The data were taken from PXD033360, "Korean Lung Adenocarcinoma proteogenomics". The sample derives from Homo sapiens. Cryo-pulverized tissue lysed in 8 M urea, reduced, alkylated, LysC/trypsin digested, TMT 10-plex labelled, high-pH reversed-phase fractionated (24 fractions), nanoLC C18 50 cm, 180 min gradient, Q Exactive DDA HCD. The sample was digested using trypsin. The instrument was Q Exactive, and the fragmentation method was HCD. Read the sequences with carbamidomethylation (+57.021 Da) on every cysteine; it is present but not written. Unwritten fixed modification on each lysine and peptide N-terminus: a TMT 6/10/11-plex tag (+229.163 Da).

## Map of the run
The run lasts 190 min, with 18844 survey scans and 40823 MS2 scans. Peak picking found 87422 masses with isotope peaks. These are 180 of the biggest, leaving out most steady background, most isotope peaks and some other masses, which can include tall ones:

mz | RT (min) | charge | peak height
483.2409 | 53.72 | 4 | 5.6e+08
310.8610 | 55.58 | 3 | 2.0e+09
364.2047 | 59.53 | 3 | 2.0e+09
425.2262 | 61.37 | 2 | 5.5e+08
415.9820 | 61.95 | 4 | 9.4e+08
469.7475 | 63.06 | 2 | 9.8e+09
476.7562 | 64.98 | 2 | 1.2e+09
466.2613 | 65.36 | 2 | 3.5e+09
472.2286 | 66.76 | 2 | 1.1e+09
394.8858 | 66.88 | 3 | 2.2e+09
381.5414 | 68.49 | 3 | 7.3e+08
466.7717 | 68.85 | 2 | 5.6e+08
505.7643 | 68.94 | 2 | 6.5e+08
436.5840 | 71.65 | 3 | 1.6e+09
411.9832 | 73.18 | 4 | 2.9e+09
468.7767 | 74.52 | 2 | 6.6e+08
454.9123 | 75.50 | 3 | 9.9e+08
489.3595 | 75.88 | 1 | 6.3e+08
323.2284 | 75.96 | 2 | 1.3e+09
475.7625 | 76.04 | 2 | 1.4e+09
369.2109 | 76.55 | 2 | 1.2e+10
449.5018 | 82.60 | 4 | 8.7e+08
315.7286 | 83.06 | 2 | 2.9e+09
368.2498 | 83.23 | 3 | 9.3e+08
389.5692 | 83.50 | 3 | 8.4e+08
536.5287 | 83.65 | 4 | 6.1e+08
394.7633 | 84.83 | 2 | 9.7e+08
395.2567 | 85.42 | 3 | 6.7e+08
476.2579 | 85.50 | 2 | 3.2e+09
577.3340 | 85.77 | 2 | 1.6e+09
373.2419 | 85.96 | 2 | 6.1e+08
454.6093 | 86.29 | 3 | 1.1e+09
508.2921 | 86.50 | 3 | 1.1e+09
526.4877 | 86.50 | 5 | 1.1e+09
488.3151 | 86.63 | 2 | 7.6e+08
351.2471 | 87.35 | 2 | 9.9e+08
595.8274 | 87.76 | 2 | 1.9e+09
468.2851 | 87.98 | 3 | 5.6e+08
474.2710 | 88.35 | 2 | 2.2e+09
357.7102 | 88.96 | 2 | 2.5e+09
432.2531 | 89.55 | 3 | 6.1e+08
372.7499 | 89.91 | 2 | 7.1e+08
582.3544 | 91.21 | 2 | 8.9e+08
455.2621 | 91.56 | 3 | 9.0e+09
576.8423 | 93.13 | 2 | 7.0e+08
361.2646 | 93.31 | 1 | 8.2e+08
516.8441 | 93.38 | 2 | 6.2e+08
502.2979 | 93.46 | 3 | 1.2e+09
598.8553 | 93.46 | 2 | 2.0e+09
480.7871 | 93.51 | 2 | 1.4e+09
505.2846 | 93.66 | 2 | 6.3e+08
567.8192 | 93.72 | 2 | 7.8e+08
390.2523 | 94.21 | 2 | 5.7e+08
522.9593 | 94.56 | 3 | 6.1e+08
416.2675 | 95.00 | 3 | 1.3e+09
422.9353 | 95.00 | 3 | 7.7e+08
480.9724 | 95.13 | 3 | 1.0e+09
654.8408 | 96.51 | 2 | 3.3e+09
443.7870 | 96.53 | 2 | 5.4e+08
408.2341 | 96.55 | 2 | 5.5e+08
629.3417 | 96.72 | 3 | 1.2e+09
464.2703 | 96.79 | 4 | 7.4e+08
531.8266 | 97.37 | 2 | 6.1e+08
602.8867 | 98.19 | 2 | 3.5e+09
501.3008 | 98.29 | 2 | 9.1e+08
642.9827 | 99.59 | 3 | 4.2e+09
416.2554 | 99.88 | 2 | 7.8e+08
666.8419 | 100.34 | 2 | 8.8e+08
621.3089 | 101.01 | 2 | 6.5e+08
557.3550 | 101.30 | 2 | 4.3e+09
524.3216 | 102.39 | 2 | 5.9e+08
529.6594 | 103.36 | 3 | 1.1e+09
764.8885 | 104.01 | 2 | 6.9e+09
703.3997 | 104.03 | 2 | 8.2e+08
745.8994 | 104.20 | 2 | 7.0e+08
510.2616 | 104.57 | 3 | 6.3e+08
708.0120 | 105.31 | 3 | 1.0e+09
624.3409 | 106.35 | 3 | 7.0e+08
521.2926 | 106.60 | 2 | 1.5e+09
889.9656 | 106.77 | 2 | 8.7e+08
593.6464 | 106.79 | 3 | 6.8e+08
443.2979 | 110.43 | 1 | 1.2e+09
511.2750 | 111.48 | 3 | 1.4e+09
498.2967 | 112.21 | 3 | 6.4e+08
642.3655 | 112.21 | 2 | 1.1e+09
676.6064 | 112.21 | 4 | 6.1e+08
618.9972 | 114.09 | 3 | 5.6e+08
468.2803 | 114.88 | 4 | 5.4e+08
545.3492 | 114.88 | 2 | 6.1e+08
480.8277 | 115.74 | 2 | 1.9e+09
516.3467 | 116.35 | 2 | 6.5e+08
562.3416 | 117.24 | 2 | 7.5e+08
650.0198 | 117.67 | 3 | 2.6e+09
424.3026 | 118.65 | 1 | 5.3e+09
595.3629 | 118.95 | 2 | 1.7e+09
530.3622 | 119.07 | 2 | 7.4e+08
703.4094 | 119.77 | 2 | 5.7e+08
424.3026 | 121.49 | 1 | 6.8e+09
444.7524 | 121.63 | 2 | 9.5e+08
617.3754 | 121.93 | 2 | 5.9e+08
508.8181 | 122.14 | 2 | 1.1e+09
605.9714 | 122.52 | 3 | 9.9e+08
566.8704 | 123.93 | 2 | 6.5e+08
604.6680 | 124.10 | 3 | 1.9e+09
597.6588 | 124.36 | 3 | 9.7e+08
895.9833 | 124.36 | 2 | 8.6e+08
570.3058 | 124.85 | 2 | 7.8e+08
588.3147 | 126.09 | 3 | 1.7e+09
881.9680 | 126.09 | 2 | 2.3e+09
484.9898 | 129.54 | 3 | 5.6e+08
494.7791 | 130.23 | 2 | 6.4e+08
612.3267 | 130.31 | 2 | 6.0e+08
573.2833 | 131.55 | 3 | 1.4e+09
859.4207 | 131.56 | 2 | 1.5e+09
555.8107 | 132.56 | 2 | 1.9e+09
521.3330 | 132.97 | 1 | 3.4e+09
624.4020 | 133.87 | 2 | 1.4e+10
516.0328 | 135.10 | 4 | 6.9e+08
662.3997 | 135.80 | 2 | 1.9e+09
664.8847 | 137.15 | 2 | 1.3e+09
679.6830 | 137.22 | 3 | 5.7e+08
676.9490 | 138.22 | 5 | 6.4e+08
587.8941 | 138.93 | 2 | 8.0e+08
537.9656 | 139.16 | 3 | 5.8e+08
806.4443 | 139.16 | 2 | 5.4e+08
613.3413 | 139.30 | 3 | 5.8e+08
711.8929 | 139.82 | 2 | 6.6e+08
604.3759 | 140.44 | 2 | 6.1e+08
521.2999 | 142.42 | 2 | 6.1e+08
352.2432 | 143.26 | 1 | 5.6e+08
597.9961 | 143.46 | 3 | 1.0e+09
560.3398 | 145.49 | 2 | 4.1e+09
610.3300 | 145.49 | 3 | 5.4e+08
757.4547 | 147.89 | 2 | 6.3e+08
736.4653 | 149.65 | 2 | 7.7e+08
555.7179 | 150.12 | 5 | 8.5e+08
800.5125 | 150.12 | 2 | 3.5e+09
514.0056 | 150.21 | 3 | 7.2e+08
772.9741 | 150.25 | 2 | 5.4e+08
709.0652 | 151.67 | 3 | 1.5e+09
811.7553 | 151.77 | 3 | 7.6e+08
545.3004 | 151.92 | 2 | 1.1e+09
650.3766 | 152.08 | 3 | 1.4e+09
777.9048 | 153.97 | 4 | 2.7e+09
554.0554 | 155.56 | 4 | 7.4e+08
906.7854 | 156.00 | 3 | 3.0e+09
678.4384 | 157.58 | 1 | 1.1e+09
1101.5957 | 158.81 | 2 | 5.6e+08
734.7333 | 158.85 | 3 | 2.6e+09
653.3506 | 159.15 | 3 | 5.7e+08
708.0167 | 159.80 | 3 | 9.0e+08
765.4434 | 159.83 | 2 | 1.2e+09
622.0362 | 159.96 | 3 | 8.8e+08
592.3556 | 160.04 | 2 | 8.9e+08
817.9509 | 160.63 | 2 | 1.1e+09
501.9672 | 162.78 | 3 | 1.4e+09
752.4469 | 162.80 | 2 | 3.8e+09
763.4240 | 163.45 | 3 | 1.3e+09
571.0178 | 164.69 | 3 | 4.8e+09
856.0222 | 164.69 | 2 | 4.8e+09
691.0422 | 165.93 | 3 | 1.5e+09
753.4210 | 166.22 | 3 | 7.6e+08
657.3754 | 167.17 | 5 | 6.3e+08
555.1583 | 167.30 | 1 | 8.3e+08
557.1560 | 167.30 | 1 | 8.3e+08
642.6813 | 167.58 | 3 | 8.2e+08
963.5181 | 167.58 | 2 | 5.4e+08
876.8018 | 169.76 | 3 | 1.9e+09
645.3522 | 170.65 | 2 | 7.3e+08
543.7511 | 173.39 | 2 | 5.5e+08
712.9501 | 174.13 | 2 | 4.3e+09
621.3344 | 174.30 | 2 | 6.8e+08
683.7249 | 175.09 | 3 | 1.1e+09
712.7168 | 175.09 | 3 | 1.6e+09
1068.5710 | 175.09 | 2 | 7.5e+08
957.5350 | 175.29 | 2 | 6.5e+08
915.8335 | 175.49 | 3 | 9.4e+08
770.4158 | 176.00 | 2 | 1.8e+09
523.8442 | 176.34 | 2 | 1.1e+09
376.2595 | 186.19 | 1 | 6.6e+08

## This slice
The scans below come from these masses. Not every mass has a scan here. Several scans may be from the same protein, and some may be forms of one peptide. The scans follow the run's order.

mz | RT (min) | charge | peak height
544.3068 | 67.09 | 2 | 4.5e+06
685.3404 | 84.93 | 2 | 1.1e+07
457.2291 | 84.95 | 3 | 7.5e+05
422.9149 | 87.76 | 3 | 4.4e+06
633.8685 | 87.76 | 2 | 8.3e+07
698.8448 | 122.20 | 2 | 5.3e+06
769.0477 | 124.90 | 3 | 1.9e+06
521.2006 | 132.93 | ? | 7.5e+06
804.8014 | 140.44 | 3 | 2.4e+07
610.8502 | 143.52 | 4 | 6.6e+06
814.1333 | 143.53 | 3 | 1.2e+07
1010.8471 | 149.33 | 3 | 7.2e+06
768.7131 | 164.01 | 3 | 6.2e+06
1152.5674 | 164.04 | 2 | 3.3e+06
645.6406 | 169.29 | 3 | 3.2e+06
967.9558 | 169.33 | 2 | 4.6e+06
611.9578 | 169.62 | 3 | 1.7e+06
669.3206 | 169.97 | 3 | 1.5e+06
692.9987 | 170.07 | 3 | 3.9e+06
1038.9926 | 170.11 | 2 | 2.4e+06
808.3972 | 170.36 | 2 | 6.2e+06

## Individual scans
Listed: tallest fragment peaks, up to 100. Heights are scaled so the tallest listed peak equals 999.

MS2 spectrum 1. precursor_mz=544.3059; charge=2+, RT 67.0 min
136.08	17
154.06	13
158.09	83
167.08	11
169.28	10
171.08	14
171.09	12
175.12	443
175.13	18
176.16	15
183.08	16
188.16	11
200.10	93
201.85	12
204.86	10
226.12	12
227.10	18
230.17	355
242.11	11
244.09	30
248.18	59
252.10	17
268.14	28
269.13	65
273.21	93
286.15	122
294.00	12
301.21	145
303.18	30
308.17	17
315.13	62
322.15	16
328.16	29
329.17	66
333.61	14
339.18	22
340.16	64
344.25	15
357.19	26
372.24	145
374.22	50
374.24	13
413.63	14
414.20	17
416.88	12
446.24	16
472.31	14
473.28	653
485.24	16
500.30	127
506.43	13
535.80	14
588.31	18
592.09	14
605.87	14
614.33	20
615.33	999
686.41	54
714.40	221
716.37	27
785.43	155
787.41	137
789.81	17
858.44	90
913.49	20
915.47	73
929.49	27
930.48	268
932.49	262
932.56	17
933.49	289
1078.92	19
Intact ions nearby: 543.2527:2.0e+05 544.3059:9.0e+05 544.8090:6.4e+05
Suggested sequence: AAQDVAQR
Certainty: 99%
Protein: Small ribosomal subunit protein uS11 (RPS14, P62263)
Assigned peaks: y1-17 = 158.09, y1 = 175.12, internal AQ = 200.10, tag ion = 230.17, internal QD = 244.09, a1 = 273.21, y2-17 = 286.15, b1 = 301.21, y2 = 303.18, internal AQD = 315.13, a2 = 344.25, y3-17 = 357.19, b2 = 372.24, y3 = 374.22, internal AQDV = 414.20, a3 = 472.31, y4 = 473.28, b3 = 500.30, parent-17^2+ = 535.80, y5 = 588.31, b4 = 615.33, a5 = 686.41, b5 = 714.40, y6 = 716.37, b6 = 785.43, y7 = 787.41, b7 = 913.49

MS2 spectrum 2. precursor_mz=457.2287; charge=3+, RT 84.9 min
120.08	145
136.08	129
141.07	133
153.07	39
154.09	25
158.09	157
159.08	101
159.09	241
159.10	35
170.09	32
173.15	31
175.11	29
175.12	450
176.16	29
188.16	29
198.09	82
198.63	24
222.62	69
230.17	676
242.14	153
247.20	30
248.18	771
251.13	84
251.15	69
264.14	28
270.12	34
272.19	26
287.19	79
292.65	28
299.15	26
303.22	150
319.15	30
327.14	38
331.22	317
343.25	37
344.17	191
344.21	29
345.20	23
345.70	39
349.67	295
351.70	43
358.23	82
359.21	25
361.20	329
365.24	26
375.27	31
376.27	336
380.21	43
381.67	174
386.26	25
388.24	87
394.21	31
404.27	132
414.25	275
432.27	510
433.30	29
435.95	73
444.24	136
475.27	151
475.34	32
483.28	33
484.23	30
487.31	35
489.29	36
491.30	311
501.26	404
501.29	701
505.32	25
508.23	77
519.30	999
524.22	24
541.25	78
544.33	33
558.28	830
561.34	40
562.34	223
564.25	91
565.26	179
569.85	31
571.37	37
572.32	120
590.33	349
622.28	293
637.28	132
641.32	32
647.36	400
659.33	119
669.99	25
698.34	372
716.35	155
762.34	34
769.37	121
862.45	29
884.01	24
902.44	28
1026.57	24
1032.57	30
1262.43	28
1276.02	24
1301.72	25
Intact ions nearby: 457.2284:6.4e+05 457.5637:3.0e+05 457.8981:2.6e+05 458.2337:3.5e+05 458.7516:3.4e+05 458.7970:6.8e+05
Suggested sequence: TTSAGTGGM[+15.9949]WR
Certainty: 99%
Protein: Protein transport protein Sec61 subunit beta (SEC61B, P60468)
Assigned peaks: internal SA-18 = 141.07, y1-17 = 158.09, internal SA = 159.08, Imm-W = 159.09, y1 = 175.12, tag ion = 230.17, a1 = 303.22, b1 = 331.22, y2-17 = 344.17, y2 = 361.20, y7-18^2+ = 381.67, a2 = 404.27, b2-18 = 414.25, b2 = 432.27, y3-64 = 444.24, a3 = 491.30, y4-64 = 501.26, b3-18 = 501.29, y3 = 508.23, b3 = 519.30, y5-64 = 558.28, a4 = 562.34, y4 = 565.26, b4-18 = 572.32, b4 = 590.33, y5 = 622.28, b5 = 647.36, y6-64 = 659.33, y7-64 = 716.35, y7-18 = 762.34, b8 = 862.45

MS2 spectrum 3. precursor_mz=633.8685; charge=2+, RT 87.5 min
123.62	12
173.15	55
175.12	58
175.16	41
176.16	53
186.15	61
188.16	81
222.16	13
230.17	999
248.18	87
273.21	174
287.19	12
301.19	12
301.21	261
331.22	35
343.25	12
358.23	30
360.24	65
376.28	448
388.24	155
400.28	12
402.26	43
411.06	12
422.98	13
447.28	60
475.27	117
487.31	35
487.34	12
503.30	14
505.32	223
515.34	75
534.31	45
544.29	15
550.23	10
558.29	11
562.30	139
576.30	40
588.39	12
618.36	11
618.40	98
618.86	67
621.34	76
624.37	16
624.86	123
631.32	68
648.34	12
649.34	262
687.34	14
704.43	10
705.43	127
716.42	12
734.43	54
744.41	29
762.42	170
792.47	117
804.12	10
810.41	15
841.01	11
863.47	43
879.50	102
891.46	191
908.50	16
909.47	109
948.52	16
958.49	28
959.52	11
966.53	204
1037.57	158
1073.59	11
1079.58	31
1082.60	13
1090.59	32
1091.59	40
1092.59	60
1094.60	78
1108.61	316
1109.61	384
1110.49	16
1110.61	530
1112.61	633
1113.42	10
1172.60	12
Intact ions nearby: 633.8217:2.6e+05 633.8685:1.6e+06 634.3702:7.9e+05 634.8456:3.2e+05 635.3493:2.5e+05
Suggested sequence: ASSSSLEK
Certainty: 99%
Protein: Actin, cytoplasmic 2 (ACTG1, P63261) (or a close relative)
Assigned peaks: tag ion = 230.17, a1 = 273.21, b1 = 301.21, a2 = 360.24, y1 = 376.28, b2 = 388.24, a3 = 447.28, b3 = 475.27, y2-18 = 487.31, y2 = 505.32, a4 = 534.31, b4-18 = 544.29, b4 = 562.30, y3 = 618.40, a5 = 621.34, parent-18^2+ = 624.86, b5-18 = 631.32, b5 = 649.34, y4 = 705.43, a6 = 734.43, b6-18 = 744.41, b6 = 762.42, y5 = 792.47, a7 = 863.47, y6 = 879.50, b7 = 891.46, y7-18 = 948.52, y7 = 966.53

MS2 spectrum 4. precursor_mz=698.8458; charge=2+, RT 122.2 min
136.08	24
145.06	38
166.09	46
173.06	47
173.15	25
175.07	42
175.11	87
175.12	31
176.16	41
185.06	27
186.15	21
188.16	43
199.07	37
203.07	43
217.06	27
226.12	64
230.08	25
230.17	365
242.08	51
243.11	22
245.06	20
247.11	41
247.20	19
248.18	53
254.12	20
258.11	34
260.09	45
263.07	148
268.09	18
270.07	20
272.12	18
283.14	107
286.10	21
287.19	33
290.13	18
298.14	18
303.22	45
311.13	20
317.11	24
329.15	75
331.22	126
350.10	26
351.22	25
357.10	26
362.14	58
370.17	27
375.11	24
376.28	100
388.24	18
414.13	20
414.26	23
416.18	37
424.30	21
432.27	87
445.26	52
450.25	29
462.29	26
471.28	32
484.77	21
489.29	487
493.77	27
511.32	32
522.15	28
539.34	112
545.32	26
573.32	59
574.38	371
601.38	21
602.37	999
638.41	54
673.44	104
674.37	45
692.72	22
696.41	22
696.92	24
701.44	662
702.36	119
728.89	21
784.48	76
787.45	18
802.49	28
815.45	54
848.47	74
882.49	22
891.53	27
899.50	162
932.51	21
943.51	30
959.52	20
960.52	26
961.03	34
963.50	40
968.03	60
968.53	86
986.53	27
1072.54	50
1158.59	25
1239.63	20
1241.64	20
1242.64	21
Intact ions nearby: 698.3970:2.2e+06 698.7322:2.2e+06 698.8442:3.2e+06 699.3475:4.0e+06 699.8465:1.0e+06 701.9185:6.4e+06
Suggested sequence: TTGIVM[+15.9949]DSGDGV
Certainty: 99%
Protein: Actin, cytoplasmic 2 (ACTG1, P63261) (or a close relative)
Assigned peaks: internal SG = 145.06, internal GD = 173.06, internal DS-28 = 175.07, y2 = 175.11, internal DS-18 = 185.06, internal DS = 203.07, internal GDG = 230.08, tag ion = 230.17, internal DSG-18 = 242.08, internal VM[+15.9949] = 247.11, internal DSG = 260.09, internal M[+15.9949]D = 263.07, y3-18 = 272.12, y3 = 290.13, a1 = 303.22, internal SGDG = 317.11, y4-18 = 329.15, b1 = 331.22, internal M[+15.9949]DS = 350.10, internal VM[+15.9949]D = 362.14, internal DSGD = 375.11, y5-18 = 416.18, b2 = 432.27, b3-18 = 471.28, b3 = 489.29, a4 = 574.38, b4 = 602.37, a5 = 673.44, b5 = 701.44, b6-64 = 784.48, b6 = 848.47, b7-64 = 899.50, b7 = 963.50, b8-64 = 986.53, b10-64 = 1158.59

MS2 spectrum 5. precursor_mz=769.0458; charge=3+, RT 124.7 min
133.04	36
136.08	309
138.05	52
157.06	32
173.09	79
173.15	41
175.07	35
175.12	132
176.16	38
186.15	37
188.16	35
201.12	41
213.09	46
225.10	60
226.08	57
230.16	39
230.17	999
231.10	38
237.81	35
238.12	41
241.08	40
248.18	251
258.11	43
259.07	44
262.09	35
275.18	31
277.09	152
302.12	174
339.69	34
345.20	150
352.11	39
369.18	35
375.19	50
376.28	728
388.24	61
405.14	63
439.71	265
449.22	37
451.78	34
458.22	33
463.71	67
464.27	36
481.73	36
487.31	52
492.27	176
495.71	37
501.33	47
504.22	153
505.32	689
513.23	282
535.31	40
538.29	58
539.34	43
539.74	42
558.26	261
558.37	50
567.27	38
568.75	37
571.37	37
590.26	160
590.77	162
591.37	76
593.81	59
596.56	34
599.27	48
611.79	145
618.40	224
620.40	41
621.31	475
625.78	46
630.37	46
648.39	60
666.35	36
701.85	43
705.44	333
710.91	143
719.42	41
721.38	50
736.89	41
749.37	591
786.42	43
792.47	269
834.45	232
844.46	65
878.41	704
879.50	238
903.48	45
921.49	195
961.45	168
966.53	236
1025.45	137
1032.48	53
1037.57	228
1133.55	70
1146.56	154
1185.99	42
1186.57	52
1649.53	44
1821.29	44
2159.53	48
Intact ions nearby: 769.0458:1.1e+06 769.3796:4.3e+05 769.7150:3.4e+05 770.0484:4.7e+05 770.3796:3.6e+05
Relative to scan 3, the neutral mass is about 1038.39 Da heavier. Shared peaks include that scan's y1, y2, y3, y4, y5, y6 and y7.
Suggested sequence: DFEQEM[+15.9949]ATAASSSSLEK
Certainty: 99%
Protein: Actin, cytoplasmic 2 (ACTG1, P63261) (or a close relative)
Assigned peaks: internal SS-18 = 157.06, internal AT = 173.09, internal SS = 175.07, internal SL = 201.12, tag ion = 230.17, internal EQ = 258.11, internal EM[+15.9949]-18 = 259.07, internal EM[+15.9949] = 277.09, b1 = 345.20, internal SSSL = 375.19, y1 = 376.28, internal QEM[+15.9949] = 405.14, a2 = 464.27, y2-18 = 487.31, b2 = 492.27, y2 = 505.32, y3 = 618.40, b3 = 621.31, y4 = 705.44, b4 = 749.37, y5 = 792.47, b5 = 878.41, y6 = 879.50, b6-64 = 961.45, y7 = 966.53, b6 = 1025.45, b7-64 = 1032.48, y8 = 1037.57

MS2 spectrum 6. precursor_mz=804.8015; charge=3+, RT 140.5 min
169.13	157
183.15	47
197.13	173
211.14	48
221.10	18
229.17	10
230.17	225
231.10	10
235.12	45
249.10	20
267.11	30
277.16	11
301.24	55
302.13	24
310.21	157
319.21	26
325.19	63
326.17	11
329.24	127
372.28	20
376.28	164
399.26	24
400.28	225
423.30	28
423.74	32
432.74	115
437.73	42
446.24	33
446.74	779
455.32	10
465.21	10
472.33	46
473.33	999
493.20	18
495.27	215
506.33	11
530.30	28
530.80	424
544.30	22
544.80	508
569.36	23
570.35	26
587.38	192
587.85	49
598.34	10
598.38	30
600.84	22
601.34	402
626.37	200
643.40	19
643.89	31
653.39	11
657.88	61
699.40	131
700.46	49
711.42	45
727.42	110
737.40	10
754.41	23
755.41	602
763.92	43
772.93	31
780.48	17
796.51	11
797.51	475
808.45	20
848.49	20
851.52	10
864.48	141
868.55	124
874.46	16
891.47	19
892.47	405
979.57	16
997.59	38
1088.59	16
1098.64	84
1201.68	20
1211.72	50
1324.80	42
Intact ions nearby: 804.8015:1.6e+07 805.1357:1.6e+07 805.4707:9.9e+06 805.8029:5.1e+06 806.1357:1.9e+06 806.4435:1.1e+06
Suggested sequence: VAPEEHPVLLTEAPLNPK
Certainty: 99%
Protein: Actin, cytoplasmic 2 (ACTG1, P63261) (or a close relative)
Assigned peaks: internal PV-28 = 169.13, internal PL-28 = 183.15, internal PV = 197.13, internal PL = 211.14, tag ion = 230.17, internal TE = 231.10, internal HP = 235.12, internal EH-18 = 249.10, internal EH = 267.11, a1 = 301.24, internal TEA = 302.13, internal PVL = 310.21, internal PLN = 325.19, b1 = 329.24, a2 = 372.28, y1 = 376.28, y5^2+ = 399.26, b2 = 400.28, internal PVLL = 423.30, b6-18^2+ = 437.73, b6^2+ = 446.74, y2-18 = 455.32, y2 = 473.33, internal PEEH = 493.20, b7^2+ = 495.27, b8^2+ = 544.80, y3-18 = 569.36, y3-17 = 570.35, y3 = 587.38, a4 = 598.38, b9^2+ = 601.34, b4 = 626.37, internal PVLLTE = 653.39, b10^2+ = 657.88, b11-18^2+ = 699.40, y4 = 700.46, a5 = 727.42, b5-18 = 737.40, b5 = 755.41, b12-18^2+ = 763.92, b12^2+ = 772.93, y5-17 = 780.48, y5 = 797.51, b13^2+ = 808.45, y6-17 = 851.52, a6 = 864.48, y6 = 868.55, b6-18 = 874.46, b6 = 892.47, y7-18 = 979.57, y7 = 997.59, b8 = 1088.59, y8 = 1098.64, b9 = 1201.68, y9 = 1211.72, y10 = 1324.80

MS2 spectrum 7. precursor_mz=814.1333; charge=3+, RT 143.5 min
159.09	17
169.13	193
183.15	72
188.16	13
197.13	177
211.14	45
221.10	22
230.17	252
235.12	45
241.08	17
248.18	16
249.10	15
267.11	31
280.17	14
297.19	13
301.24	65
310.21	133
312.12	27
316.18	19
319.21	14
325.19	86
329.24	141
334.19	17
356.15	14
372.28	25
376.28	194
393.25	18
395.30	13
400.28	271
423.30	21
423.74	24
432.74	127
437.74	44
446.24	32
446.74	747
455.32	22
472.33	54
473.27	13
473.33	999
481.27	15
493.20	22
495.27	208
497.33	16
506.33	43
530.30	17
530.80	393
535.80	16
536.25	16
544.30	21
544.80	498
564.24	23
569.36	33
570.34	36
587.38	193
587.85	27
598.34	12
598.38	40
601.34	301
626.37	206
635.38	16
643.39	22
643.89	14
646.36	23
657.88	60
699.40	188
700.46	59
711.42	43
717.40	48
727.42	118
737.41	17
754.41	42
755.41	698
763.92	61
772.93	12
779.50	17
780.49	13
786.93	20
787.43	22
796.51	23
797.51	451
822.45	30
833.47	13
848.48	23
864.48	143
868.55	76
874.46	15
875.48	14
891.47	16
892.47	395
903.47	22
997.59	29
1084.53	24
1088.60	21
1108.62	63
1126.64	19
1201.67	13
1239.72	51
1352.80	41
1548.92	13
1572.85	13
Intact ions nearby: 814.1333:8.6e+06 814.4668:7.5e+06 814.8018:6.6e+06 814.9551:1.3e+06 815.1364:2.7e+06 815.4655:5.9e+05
Compared with scan 6, the neutral mass is about 28.00 Da heavier. Shared peaks include that scan's b10^2+, y1, y2, y3, y4, y5, y6 and y7. Shifted by that mass, divided by the ion's charge: scan 6's b12^2+ to 786.93, b13^2+ to 822.45, y8 to 1126.64, y9 to 1239.72, y10 to 1352.80.
Suggested sequence: VAPEEHPVLLT[+27.9949]EAPLNPK
Certainty: 90%
Protein: Actin, cytoplasmic 2 (ACTG1, P63261) (or a close relative)
Assigned peaks: internal PV-28 = 169.13, internal PL-28 = 183.15, internal PV = 197.13, internal PL = 211.14, tag ion = 230.17, internal HP = 235.12, internal EH-18 = 249.10, internal EH = 267.11, a1 = 301.24, internal PVL = 310.21, internal PLN = 325.19, b1 = 329.24, internal HPV = 334.19, internal PEE = 356.15, a2 = 372.28, y1 = 376.28, b2 = 400.28, internal PVLL = 423.30, b6-18^2+ = 437.74, b6^2+ = 446.74, y2-18 = 455.32, y2 = 473.33, internal PEEH = 493.20, b7^2+ = 495.27, b3 = 497.33, b8-18^2+ = 535.80, b8^2+ = 544.80, y3-18 = 569.36, y3-17 = 570.34, y3 = 587.38, a4 = 598.38, b9^2+ = 601.34, b4 = 626.37, b10^2+ = 657.88, y4 = 700.46, a5 = 727.42, b5-18 = 737.41, b5 = 755.41, y5-17 = 780.49, b12^2+ = 786.93, b12^2+ 13C = 787.43, y5 = 797.51, b13^2+ = 822.45, a6 = 864.48, y6 = 868.55, b6-18 = 874.46, b6 = 892.47, y7 = 997.59, b8 = 1088.60, y8-18 = 1108.62, y8 = 1126.64, b9 = 1201.67, y9 = 1239.72, y10 = 1352.80, y12 = 1548.92, b12 = 1572.85

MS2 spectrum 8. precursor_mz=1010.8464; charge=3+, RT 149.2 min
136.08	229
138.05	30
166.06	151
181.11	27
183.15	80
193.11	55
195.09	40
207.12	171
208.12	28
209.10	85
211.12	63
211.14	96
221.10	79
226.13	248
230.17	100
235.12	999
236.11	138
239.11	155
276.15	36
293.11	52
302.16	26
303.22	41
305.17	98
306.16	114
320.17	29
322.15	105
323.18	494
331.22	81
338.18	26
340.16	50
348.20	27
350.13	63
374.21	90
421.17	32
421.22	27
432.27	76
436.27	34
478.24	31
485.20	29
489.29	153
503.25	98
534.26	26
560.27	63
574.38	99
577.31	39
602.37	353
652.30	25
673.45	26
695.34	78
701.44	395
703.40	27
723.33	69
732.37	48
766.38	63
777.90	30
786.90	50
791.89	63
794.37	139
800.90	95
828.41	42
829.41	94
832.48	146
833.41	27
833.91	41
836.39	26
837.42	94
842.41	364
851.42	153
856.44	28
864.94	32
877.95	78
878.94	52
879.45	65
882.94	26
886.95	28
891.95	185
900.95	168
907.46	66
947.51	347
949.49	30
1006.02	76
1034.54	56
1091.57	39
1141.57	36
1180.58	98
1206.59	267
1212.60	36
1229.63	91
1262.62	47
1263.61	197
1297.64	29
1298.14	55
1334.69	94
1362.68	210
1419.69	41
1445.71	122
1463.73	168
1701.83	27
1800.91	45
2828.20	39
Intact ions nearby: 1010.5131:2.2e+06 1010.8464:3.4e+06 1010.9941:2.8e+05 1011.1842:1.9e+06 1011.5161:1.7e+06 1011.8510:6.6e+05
Against scan 4, this peptide measures about 1633.84 Da heavier. Shared peaks include that scan's b1, b2, b3, b4 and b5.
Suggested sequence: TTGIVMDSGDGVTHTVPIYEGYALPHA
Certainty: 90%
Protein: Actin, cytoplasmic 2 (ACTG1, P63261) (or a close relative)
Assigned peaks: Imm-Y = 136.08, internal PI-28 = 183.15, internal PH-28 = 207.12, y2-18 = 209.10, internal TH-28 = 211.12, internal PI = 211.14, internal TH-18 = 221.10, tag ion = 230.17, internal PH = 235.12, internal TH = 239.11, internal YE = 293.11, a1 = 303.22, y3-18 = 306.16, internal VTH-18 = 320.17, internal THT-18 = 322.15, b1 = 331.22, internal VTH = 338.18, internal THT = 340.16, internal LPH = 348.20, internal YEG = 350.13, internal PIY = 374.21, internal EGYA = 421.17, b2 = 432.27, b3 = 489.29, internal PIYE = 503.25, internal PIYEG = 560.27, a4 = 574.38, b4 = 602.37, a5 = 673.45, b5 = 701.44, internal PIYEGY = 723.33, b14-18^2+ = 791.89, b14^2+ = 800.90, b6 = 832.48, b15-18^2+ = 842.41, b15^2+ = 851.42, b16-18^2+ = 891.95, b16^2+ = 900.95, b7 = 947.51, b18^2+ = 1006.02, b8 = 1034.54, b9 = 1091.57, b21^2+ = 1180.58, b10 = 1206.59, y11-18 = 1212.60, y24-18^2+ = 1262.62, b11 = 1263.61, b23^2+ = 1297.64, b23^2+ 13C = 1298.14, a12 = 1334.69, b12 = 1362.68, b13-18 = 1445.71, b13 = 1463.73, b15 = 1701.83, b16 = 1800.91

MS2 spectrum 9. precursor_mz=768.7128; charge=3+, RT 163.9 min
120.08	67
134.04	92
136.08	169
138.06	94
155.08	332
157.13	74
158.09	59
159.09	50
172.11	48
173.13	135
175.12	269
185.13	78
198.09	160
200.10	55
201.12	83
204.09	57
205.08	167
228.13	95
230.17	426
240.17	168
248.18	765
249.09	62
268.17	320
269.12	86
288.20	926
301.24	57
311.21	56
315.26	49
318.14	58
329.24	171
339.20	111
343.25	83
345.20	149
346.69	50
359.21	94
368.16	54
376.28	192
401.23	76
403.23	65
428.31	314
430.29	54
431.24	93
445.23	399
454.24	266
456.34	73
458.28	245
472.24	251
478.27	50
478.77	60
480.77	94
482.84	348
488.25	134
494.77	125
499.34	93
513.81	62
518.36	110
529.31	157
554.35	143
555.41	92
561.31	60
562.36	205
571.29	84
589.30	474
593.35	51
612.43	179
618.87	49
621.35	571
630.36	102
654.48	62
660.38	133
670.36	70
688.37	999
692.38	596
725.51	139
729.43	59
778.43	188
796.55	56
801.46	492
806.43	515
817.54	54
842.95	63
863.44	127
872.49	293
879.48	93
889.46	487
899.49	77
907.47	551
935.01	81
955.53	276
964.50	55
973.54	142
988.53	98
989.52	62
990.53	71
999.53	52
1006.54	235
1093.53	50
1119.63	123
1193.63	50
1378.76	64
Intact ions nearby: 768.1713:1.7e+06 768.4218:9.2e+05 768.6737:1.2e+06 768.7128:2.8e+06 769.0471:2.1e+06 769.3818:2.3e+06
Suggested sequence: DLYANTVLSGGTTM[+15.9949]YPGIAD
Certainty: 90%
Alternatives: DLYANTVLSGGTTMYP[+15.9949]GIAD (10%)
The peaks do not settle the modification site.
Protein: Actin, cytoplasmic 2 (ACTG1, P63261) (or a close relative)
Assigned peaks (best match): y1 = 134.04, Imm-Y = 136.08, y2 = 205.08, tag ion = 230.17, internal PGI = 268.17, internal YPG = 318.14, internal PGIA = 339.20, b1 = 345.20, a2 = 430.29, b2 = 458.28, y5 = 472.24, a3 = 593.35, b3 = 621.35, b4 = 692.38, a5 = 778.43, b5 = 806.43, a6 = 879.48, b6-18 = 889.46, b6 = 907.47, b7-18 = 988.53, b7-17 = 989.52, b7-17 13C = 990.53, b7 = 1006.54, b8 = 1119.63

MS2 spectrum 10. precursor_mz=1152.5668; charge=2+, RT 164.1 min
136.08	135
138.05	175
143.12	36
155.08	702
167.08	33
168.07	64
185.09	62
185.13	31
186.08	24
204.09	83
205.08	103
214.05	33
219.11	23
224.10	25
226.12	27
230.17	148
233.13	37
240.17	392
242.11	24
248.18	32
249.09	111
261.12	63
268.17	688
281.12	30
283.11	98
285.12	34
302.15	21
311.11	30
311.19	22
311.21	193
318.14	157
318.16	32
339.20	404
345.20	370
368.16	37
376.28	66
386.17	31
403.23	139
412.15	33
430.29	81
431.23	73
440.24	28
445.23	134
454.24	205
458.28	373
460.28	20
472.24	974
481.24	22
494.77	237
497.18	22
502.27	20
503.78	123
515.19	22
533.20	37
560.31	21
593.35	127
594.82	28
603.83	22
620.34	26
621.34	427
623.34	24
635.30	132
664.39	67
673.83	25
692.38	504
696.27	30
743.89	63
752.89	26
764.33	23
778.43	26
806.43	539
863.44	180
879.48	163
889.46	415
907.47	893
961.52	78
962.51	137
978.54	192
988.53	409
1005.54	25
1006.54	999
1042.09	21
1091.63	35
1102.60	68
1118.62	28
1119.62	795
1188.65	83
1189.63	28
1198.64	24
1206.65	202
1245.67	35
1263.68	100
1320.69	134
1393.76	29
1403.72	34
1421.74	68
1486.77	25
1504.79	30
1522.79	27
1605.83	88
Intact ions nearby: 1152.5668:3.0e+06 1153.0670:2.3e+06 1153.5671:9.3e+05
Same neutral mass as scan 9, at another charge and at about the same time. The peaks in common include that scan's b3, b4, b5, b6, b7, b8, y2 and y5.
Suggested sequence: DLYANTVLSGGTTM[+15.9949]YPGIAD
Certainty: 99%
Protein: Actin, cytoplasmic 2 (ACTG1, P63261) (or a close relative)
Assigned peaks: Imm-Y = 136.08, internal PG = 155.08, internal IA = 185.13, y2 = 205.08, tag ion = 230.17, internal YP-28 = 233.13, internal TM[+15.9949] = 249.09, internal YP = 261.12, internal PGI = 268.17, internal M[+15.9949]Y-28 = 283.11, internal M[+15.9949]Y = 311.11, internal YPG = 318.14, y3 = 318.16, internal PGIA = 339.20, b1 = 345.20, internal TM[+15.9949]Y = 412.15, a2 = 430.29, internal YPGI = 431.23, b2 = 458.28, y5 = 472.24, a3 = 593.35, b3 = 621.34, y6 = 635.30, a4 = 664.39, b4 = 692.38, y7-18 = 764.33, a5 = 778.43, b5 = 806.43, a6 = 879.48, b6-18 = 889.46, b6 = 907.47, a7 = 978.54, b7-18 = 988.53, b7 = 1006.54, a8 = 1091.63, b8-17 = 1102.60, b8 = 1119.62, b9-18 = 1188.65, b9-17 = 1189.63, b9 = 1206.65, b10-18 = 1245.67, b10 = 1263.68, b11 = 1320.69, a12 = 1393.76, b12-18 = 1403.72, b12 = 1421.74, b13-18 = 1504.79, b13 = 1522.79, b14-64 = 1605.83

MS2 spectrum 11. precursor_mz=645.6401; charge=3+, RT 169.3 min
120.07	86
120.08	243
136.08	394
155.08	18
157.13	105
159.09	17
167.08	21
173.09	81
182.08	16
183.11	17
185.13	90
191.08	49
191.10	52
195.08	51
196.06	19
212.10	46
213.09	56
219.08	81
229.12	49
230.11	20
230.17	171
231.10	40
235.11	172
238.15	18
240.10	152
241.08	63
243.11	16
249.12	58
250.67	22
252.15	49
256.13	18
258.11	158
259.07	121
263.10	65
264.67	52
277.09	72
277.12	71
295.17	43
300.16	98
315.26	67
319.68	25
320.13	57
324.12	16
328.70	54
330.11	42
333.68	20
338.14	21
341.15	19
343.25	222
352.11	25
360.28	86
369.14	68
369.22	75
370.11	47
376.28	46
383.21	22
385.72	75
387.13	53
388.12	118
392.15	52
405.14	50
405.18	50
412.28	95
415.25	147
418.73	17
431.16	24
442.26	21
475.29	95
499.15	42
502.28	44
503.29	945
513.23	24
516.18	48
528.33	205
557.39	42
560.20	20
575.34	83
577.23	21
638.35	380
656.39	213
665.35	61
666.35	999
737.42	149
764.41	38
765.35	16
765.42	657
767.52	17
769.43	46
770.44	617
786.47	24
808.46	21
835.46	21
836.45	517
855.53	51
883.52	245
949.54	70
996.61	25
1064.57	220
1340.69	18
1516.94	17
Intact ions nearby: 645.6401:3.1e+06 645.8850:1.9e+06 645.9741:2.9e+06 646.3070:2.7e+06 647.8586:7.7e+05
Suggested sequence: LCYVALDFEQEM[+15.9949]AT
Certainty: 99%
Protein: Actin, cytoplasmic 2 (ACTG1, P63261) (or a close relative)
Assigned peaks: y1 = 120.07, Imm-F = 120.08, Imm-Y = 136.08, internal AL-28 = 157.13, y2-18 = 173.09, internal AL = 185.13, internal M[+15.9949]A-28 = 191.08, y2 = 191.10, internal M[+15.9949]A = 219.08, internal LD = 229.12, internal EQ-28 = 230.11, tag ion = 230.17, internal DF-28 = 235.11, internal EQ-18 = 240.10, internal FE-28 = 249.12, internal EQ = 258.11, internal EM[+15.9949]-18 = 259.07, internal DF = 263.10, internal EM[+15.9949] = 277.09, internal FE = 277.12, internal ALD = 300.16, a1 = 315.26, y3-18 = 320.13, y3 = 338.14, b1 = 343.25, internal QEM[+15.9949]-18 = 387.13, internal DFE = 392.15, internal QEM[+15.9949] = 405.14, internal FEQ = 405.18, a2 = 475.29, b2 = 503.29, y5-18 = 577.23, a3 = 638.35, b3 = 666.35, a4 = 737.42, b4 = 765.42, a5 = 808.46, b5 = 836.45, b6 = 949.54, b7 = 1064.57

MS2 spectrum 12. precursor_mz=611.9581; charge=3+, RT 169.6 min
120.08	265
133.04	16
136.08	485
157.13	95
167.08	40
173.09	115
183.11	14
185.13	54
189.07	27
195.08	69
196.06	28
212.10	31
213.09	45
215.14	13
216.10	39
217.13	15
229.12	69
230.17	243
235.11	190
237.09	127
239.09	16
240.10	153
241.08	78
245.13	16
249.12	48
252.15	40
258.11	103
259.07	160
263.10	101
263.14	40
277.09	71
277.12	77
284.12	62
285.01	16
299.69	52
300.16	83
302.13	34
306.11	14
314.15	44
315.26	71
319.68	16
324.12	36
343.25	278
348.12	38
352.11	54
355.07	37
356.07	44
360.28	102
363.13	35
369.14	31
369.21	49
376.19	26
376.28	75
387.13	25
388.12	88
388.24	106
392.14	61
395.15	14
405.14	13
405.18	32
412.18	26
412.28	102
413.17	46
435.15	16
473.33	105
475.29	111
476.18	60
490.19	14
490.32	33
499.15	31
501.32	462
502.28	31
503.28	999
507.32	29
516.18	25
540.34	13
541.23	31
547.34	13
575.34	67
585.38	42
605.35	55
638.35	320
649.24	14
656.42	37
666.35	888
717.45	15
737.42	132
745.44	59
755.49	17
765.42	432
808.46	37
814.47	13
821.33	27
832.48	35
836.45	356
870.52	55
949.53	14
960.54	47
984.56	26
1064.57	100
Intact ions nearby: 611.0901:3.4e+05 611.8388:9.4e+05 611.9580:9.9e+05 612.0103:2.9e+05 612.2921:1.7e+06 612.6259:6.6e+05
Relative to scan 11, this peptide measures about 101.05 Da lighter. The peaks in common include that scan's b1, b2, b3, b4, b5, b6 and b7. Moved by the same mass: scan 11's y3 to 237.09 (y2 here).
Suggested sequence: LCYVALDFEQEM[+15.9949]A
Certainty: 99%
Protein: Actin, cytoplasmic 2 (ACTG1, P63261) (or a close relative)
Assigned peaks: Imm-F = 120.08, Imm-C(cam) = 133.04, Imm-Y = 136.08, internal AL-28 = 157.13, y2-64 = 173.09, internal AL = 185.13, internal LD = 229.12, tag ion = 230.17, internal DF-28 = 235.11, y2 = 237.09, internal EQ-18 = 240.10, internal FE-28 = 249.12, internal EQ = 258.11, internal EM[+15.9949]-18 = 259.07, internal DF = 263.10, internal YV = 263.14, internal EM[+15.9949] = 277.09, internal FE = 277.12, internal ALD = 300.16, y3-64 = 302.13, a1 = 315.26, b1 = 343.25, y3-18 = 348.12, internal LDF = 376.19, internal QEM[+15.9949]-18 = 387.13, internal DFE = 392.14, internal QEM[+15.9949] = 405.14, internal FEQ = 405.18, a2 = 475.29, y4-18 = 476.18, b2 = 503.28, a3 = 638.35, b3 = 666.35, a4 = 737.42, b4 = 765.42, a5 = 808.46, y7-64 = 821.33, b5 = 836.45, b6 = 949.53, b7 = 1064.57

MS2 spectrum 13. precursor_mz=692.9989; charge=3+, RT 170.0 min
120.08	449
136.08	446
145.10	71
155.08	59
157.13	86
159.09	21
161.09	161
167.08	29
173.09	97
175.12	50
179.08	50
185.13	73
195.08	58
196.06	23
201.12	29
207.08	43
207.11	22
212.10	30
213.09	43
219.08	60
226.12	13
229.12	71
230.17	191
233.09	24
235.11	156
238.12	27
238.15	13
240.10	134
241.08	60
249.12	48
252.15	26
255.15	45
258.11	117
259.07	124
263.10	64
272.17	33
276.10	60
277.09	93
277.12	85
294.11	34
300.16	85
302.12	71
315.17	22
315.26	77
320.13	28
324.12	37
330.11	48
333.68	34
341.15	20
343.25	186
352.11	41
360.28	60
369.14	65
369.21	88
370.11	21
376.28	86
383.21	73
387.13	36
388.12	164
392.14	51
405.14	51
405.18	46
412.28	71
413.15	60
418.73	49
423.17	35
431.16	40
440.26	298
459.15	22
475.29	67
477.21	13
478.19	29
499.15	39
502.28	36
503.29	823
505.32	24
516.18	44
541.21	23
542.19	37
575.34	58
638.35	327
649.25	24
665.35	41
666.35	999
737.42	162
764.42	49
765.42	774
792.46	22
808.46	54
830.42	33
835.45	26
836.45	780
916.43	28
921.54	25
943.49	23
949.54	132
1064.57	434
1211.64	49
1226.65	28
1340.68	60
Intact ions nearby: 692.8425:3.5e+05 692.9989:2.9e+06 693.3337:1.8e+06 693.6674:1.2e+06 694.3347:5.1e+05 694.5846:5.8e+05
Against scan 11, this peptide measures about 142.08 Da heavier. Shared peaks include scan 11's b1, b2, b3, b4, b5, b6 and b7.
Suggested sequence: LCYVALDFEQEM[+15.9949]ATAA
Certainty: 99%
Protein: Actin, cytoplasmic 2 (ACTG1, P63261) (or a close relative)
Assigned peaks: Imm-F = 120.08, Imm-Y = 136.08, internal AT-28 = 145.10, internal AT-18 = 155.08, internal AL-28 = 157.13, y2 = 161.09, internal AT = 173.09, internal AL = 185.13, internal LD-28 = 201.12, internal M[+15.9949]A = 219.08, internal LD = 229.12, tag ion = 230.17, internal DF-28 = 235.11, internal EQ-18 = 240.10, internal FE-28 = 249.12, internal EQ = 258.11, internal EM[+15.9949]-18 = 259.07, internal DF = 263.10, internal EM[+15.9949] = 277.09, internal FE = 277.12, internal ALD = 300.16, internal M[+15.9949]AT-18 = 302.12, y4-18 = 315.17, a1 = 315.26, internal M[+15.9949]AT = 320.13, b1 = 343.25, internal QEM[+15.9949]-18 = 387.13, internal DFE = 392.14, internal QEM[+15.9949] = 405.14, internal FEQ = 405.18, internal CYV = 423.17, a2 = 475.29, b2 = 503.29, a3 = 638.35, b3 = 666.35, a4 = 737.42, b4 = 765.42, a5 = 808.46, b5 = 836.45, a6 = 921.54, b6 = 949.54, b7 = 1064.57, b8 = 1211.64, b9 = 1340.68

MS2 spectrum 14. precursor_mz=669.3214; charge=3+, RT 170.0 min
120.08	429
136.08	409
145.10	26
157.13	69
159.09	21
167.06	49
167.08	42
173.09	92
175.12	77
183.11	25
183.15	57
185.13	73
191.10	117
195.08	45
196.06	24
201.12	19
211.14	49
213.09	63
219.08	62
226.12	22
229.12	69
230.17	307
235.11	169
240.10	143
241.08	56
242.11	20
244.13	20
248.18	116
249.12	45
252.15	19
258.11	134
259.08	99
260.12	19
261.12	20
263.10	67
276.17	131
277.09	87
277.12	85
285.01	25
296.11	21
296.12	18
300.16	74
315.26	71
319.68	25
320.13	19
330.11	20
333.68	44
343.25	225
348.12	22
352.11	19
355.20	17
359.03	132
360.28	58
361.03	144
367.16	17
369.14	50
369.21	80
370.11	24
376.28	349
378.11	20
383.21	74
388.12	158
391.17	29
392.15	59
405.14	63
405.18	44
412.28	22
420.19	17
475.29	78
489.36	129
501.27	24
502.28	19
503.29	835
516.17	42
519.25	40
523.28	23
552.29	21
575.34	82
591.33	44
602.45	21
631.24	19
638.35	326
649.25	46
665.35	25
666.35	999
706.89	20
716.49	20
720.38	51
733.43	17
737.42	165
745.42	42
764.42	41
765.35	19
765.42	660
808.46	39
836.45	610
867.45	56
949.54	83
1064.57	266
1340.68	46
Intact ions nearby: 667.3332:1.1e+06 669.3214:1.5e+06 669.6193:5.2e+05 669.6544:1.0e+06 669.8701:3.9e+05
Compared with scan 13, the neutral mass is about 71.03 Da lighter. Shared peaks include scan 13's b1, b2, b3, b4, b5, b6, b7 and b9.
Suggested sequence: LCYVALDFEQEM[+15.9949]ATA
Certainty: 99%
Protein: Actin, cytoplasmic 2 (ACTG1, P63261) (or a close relative)
Assigned peaks: Imm-F = 120.08, Imm-Y = 136.08, internal AL-28 = 157.13, y2-18 = 173.09, internal AL = 185.13, y2 = 191.10, internal LD-28 = 201.12, internal M[+15.9949]A = 219.08, internal LD = 229.12, tag ion = 230.17, internal DF-28 = 235.11, internal EQ-18 = 240.10, y3-18 = 244.13, internal FE-28 = 249.12, internal EQ = 258.11, internal EM[+15.9949]-18 = 259.08, internal DF = 263.10, internal EM[+15.9949] = 277.09, internal FE = 277.12, internal ALD = 300.16, a1 = 315.26, internal M[+15.9949]AT = 320.13, internal EM[+15.9949]A-18 = 330.11, b1 = 343.25, internal EM[+15.9949]A = 348.12, y4-18 = 391.17, internal DFE = 392.15, internal QEM[+15.9949] = 405.14, internal FEQ = 405.18, a2 = 475.29, b2 = 503.29, a3 = 638.35, y6-17 = 649.25, b3 = 666.35, a4 = 737.42, b4 = 765.42, a5 = 808.46, b5 = 836.45, b6 = 949.54, b7 = 1064.57, b9 = 1340.68

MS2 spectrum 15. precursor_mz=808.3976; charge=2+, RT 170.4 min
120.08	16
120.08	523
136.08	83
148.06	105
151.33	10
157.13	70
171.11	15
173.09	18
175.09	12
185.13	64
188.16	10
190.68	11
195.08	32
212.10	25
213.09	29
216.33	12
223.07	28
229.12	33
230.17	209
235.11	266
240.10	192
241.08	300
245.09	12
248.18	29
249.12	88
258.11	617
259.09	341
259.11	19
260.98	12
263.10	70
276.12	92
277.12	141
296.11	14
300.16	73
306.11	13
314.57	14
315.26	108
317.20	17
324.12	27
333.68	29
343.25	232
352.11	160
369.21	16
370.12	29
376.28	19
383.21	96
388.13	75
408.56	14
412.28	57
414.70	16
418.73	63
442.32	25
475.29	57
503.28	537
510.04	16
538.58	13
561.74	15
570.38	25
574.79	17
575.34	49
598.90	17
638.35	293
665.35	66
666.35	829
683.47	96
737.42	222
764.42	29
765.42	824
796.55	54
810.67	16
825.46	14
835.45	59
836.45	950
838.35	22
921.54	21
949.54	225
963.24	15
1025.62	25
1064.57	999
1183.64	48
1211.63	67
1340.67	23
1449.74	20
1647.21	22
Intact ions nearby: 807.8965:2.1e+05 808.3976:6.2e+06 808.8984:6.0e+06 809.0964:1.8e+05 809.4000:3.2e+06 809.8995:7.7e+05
Compared with scan 12, this peptide measures about 218.07 Da lighter. Shared peaks include scan 12's b1, b2, b3, b4, b5, b6 and b7.
Suggested sequence: LCYVALDFEQE
Certainty: 99%
Protein: Actin, cytoplasmic 2 (ACTG1, P63261) (or a close relative)
Assigned peaks: Imm-F = 120.08, Imm-Y = 136.08, y1 = 148.06, internal AL-28 = 157.13, internal VA = 171.11, internal AL = 185.13, internal LD = 229.12, tag ion = 230.17, internal DF-28 = 235.11, internal FE-28 = 249.12, y2-18 = 258.11, y2-17 = 259.09, internal FE-18 = 259.11, internal DF = 263.10, y2 = 276.12, internal FE = 277.12, internal ALD = 300.16, a1 = 315.26, b1 = 343.25, y3-17 = 388.13, a2 = 475.29, b2 = 503.28, a3 = 638.35, b3 = 666.35, a4 = 737.42, b4 = 765.42, b5 = 836.45, a6 = 921.54, b6 = 949.54, b7 = 1064.57, a8 = 1183.64, b8 = 1211.63, b9 = 1340.67

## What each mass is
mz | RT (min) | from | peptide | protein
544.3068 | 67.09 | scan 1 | AAQDVAQR | RPS14
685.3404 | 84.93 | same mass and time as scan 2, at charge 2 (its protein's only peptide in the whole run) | TTSAGTGGM[+15.9949]WR | SEC61B (rests on one peptide)
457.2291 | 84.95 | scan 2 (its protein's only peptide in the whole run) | TTSAGTGGM[+15.9949]WR | SEC61B (rests on one peptide)
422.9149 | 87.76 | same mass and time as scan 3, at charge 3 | ASSSSLEK | ACTG1 (or a close relative)
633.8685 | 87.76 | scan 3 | ASSSSLEK | ACTG1 (or a close relative)
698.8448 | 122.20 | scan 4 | TTGIVM[+15.9949]DSGDGV | ACTG1 (or a close relative)
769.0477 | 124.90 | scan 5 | DFEQEM[+15.9949]ATAASSSSLEK | ACTG1 (or a close relative)
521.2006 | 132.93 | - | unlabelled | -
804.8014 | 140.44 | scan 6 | VAPEEHPVLLTEAPLNPK | ACTG1 (or a close relative)
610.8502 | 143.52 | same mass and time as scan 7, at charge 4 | VAPEEHPVLLT[+27.9949]EAPLNPK | ACTG1 (or a close relative)
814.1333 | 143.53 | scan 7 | VAPEEHPVLLT[+27.9949]EAPLNPK | ACTG1 (or a close relative)
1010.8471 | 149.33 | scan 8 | TTGIVMDSGDGVTHTVPIYEGYALPHA | ACTG1 (or a close relative)
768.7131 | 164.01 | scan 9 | DLYANTVLSGGTTM[+15.9949]YPGIAD (site uncertain) | ACTG1 (or a close relative)
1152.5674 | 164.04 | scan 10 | DLYANTVLSGGTTM[+15.9949]YPGIAD | ACTG1 (or a close relative)
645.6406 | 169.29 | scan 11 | LCYVALDFEQEM[+15.9949]AT | ACTG1 (or a close relative)
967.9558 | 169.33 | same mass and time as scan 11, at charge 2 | LCYVALDFEQEM[+15.9949]AT | ACTG1 (or a close relative)
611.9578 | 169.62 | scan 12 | LCYVALDFEQEM[+15.9949]A | ACTG1 (or a close relative)
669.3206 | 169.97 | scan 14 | LCYVALDFEQEM[+15.9949]ATA | ACTG1 (or a close relative)
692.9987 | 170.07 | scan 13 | LCYVALDFEQEM[+15.9949]ATAA | ACTG1 (or a close relative)
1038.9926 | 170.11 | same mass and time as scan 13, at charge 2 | LCYVALDFEQEM[+15.9949]ATAA | ACTG1 (or a close relative)
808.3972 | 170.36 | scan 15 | LCYVALDFEQE | ACTG1 (or a close relative)

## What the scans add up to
- Scans 3, 4, 5, 6, 7, 8, 9, 10, 11, 12, 13, 14 and 15: 11 peptides of Actin, cytoplasmic 2 (ACTG1, P63261). These scans cover residues 96-113, 148-174, 216-238 and 292-311 of its 375 residues. Each could also come from a close relative.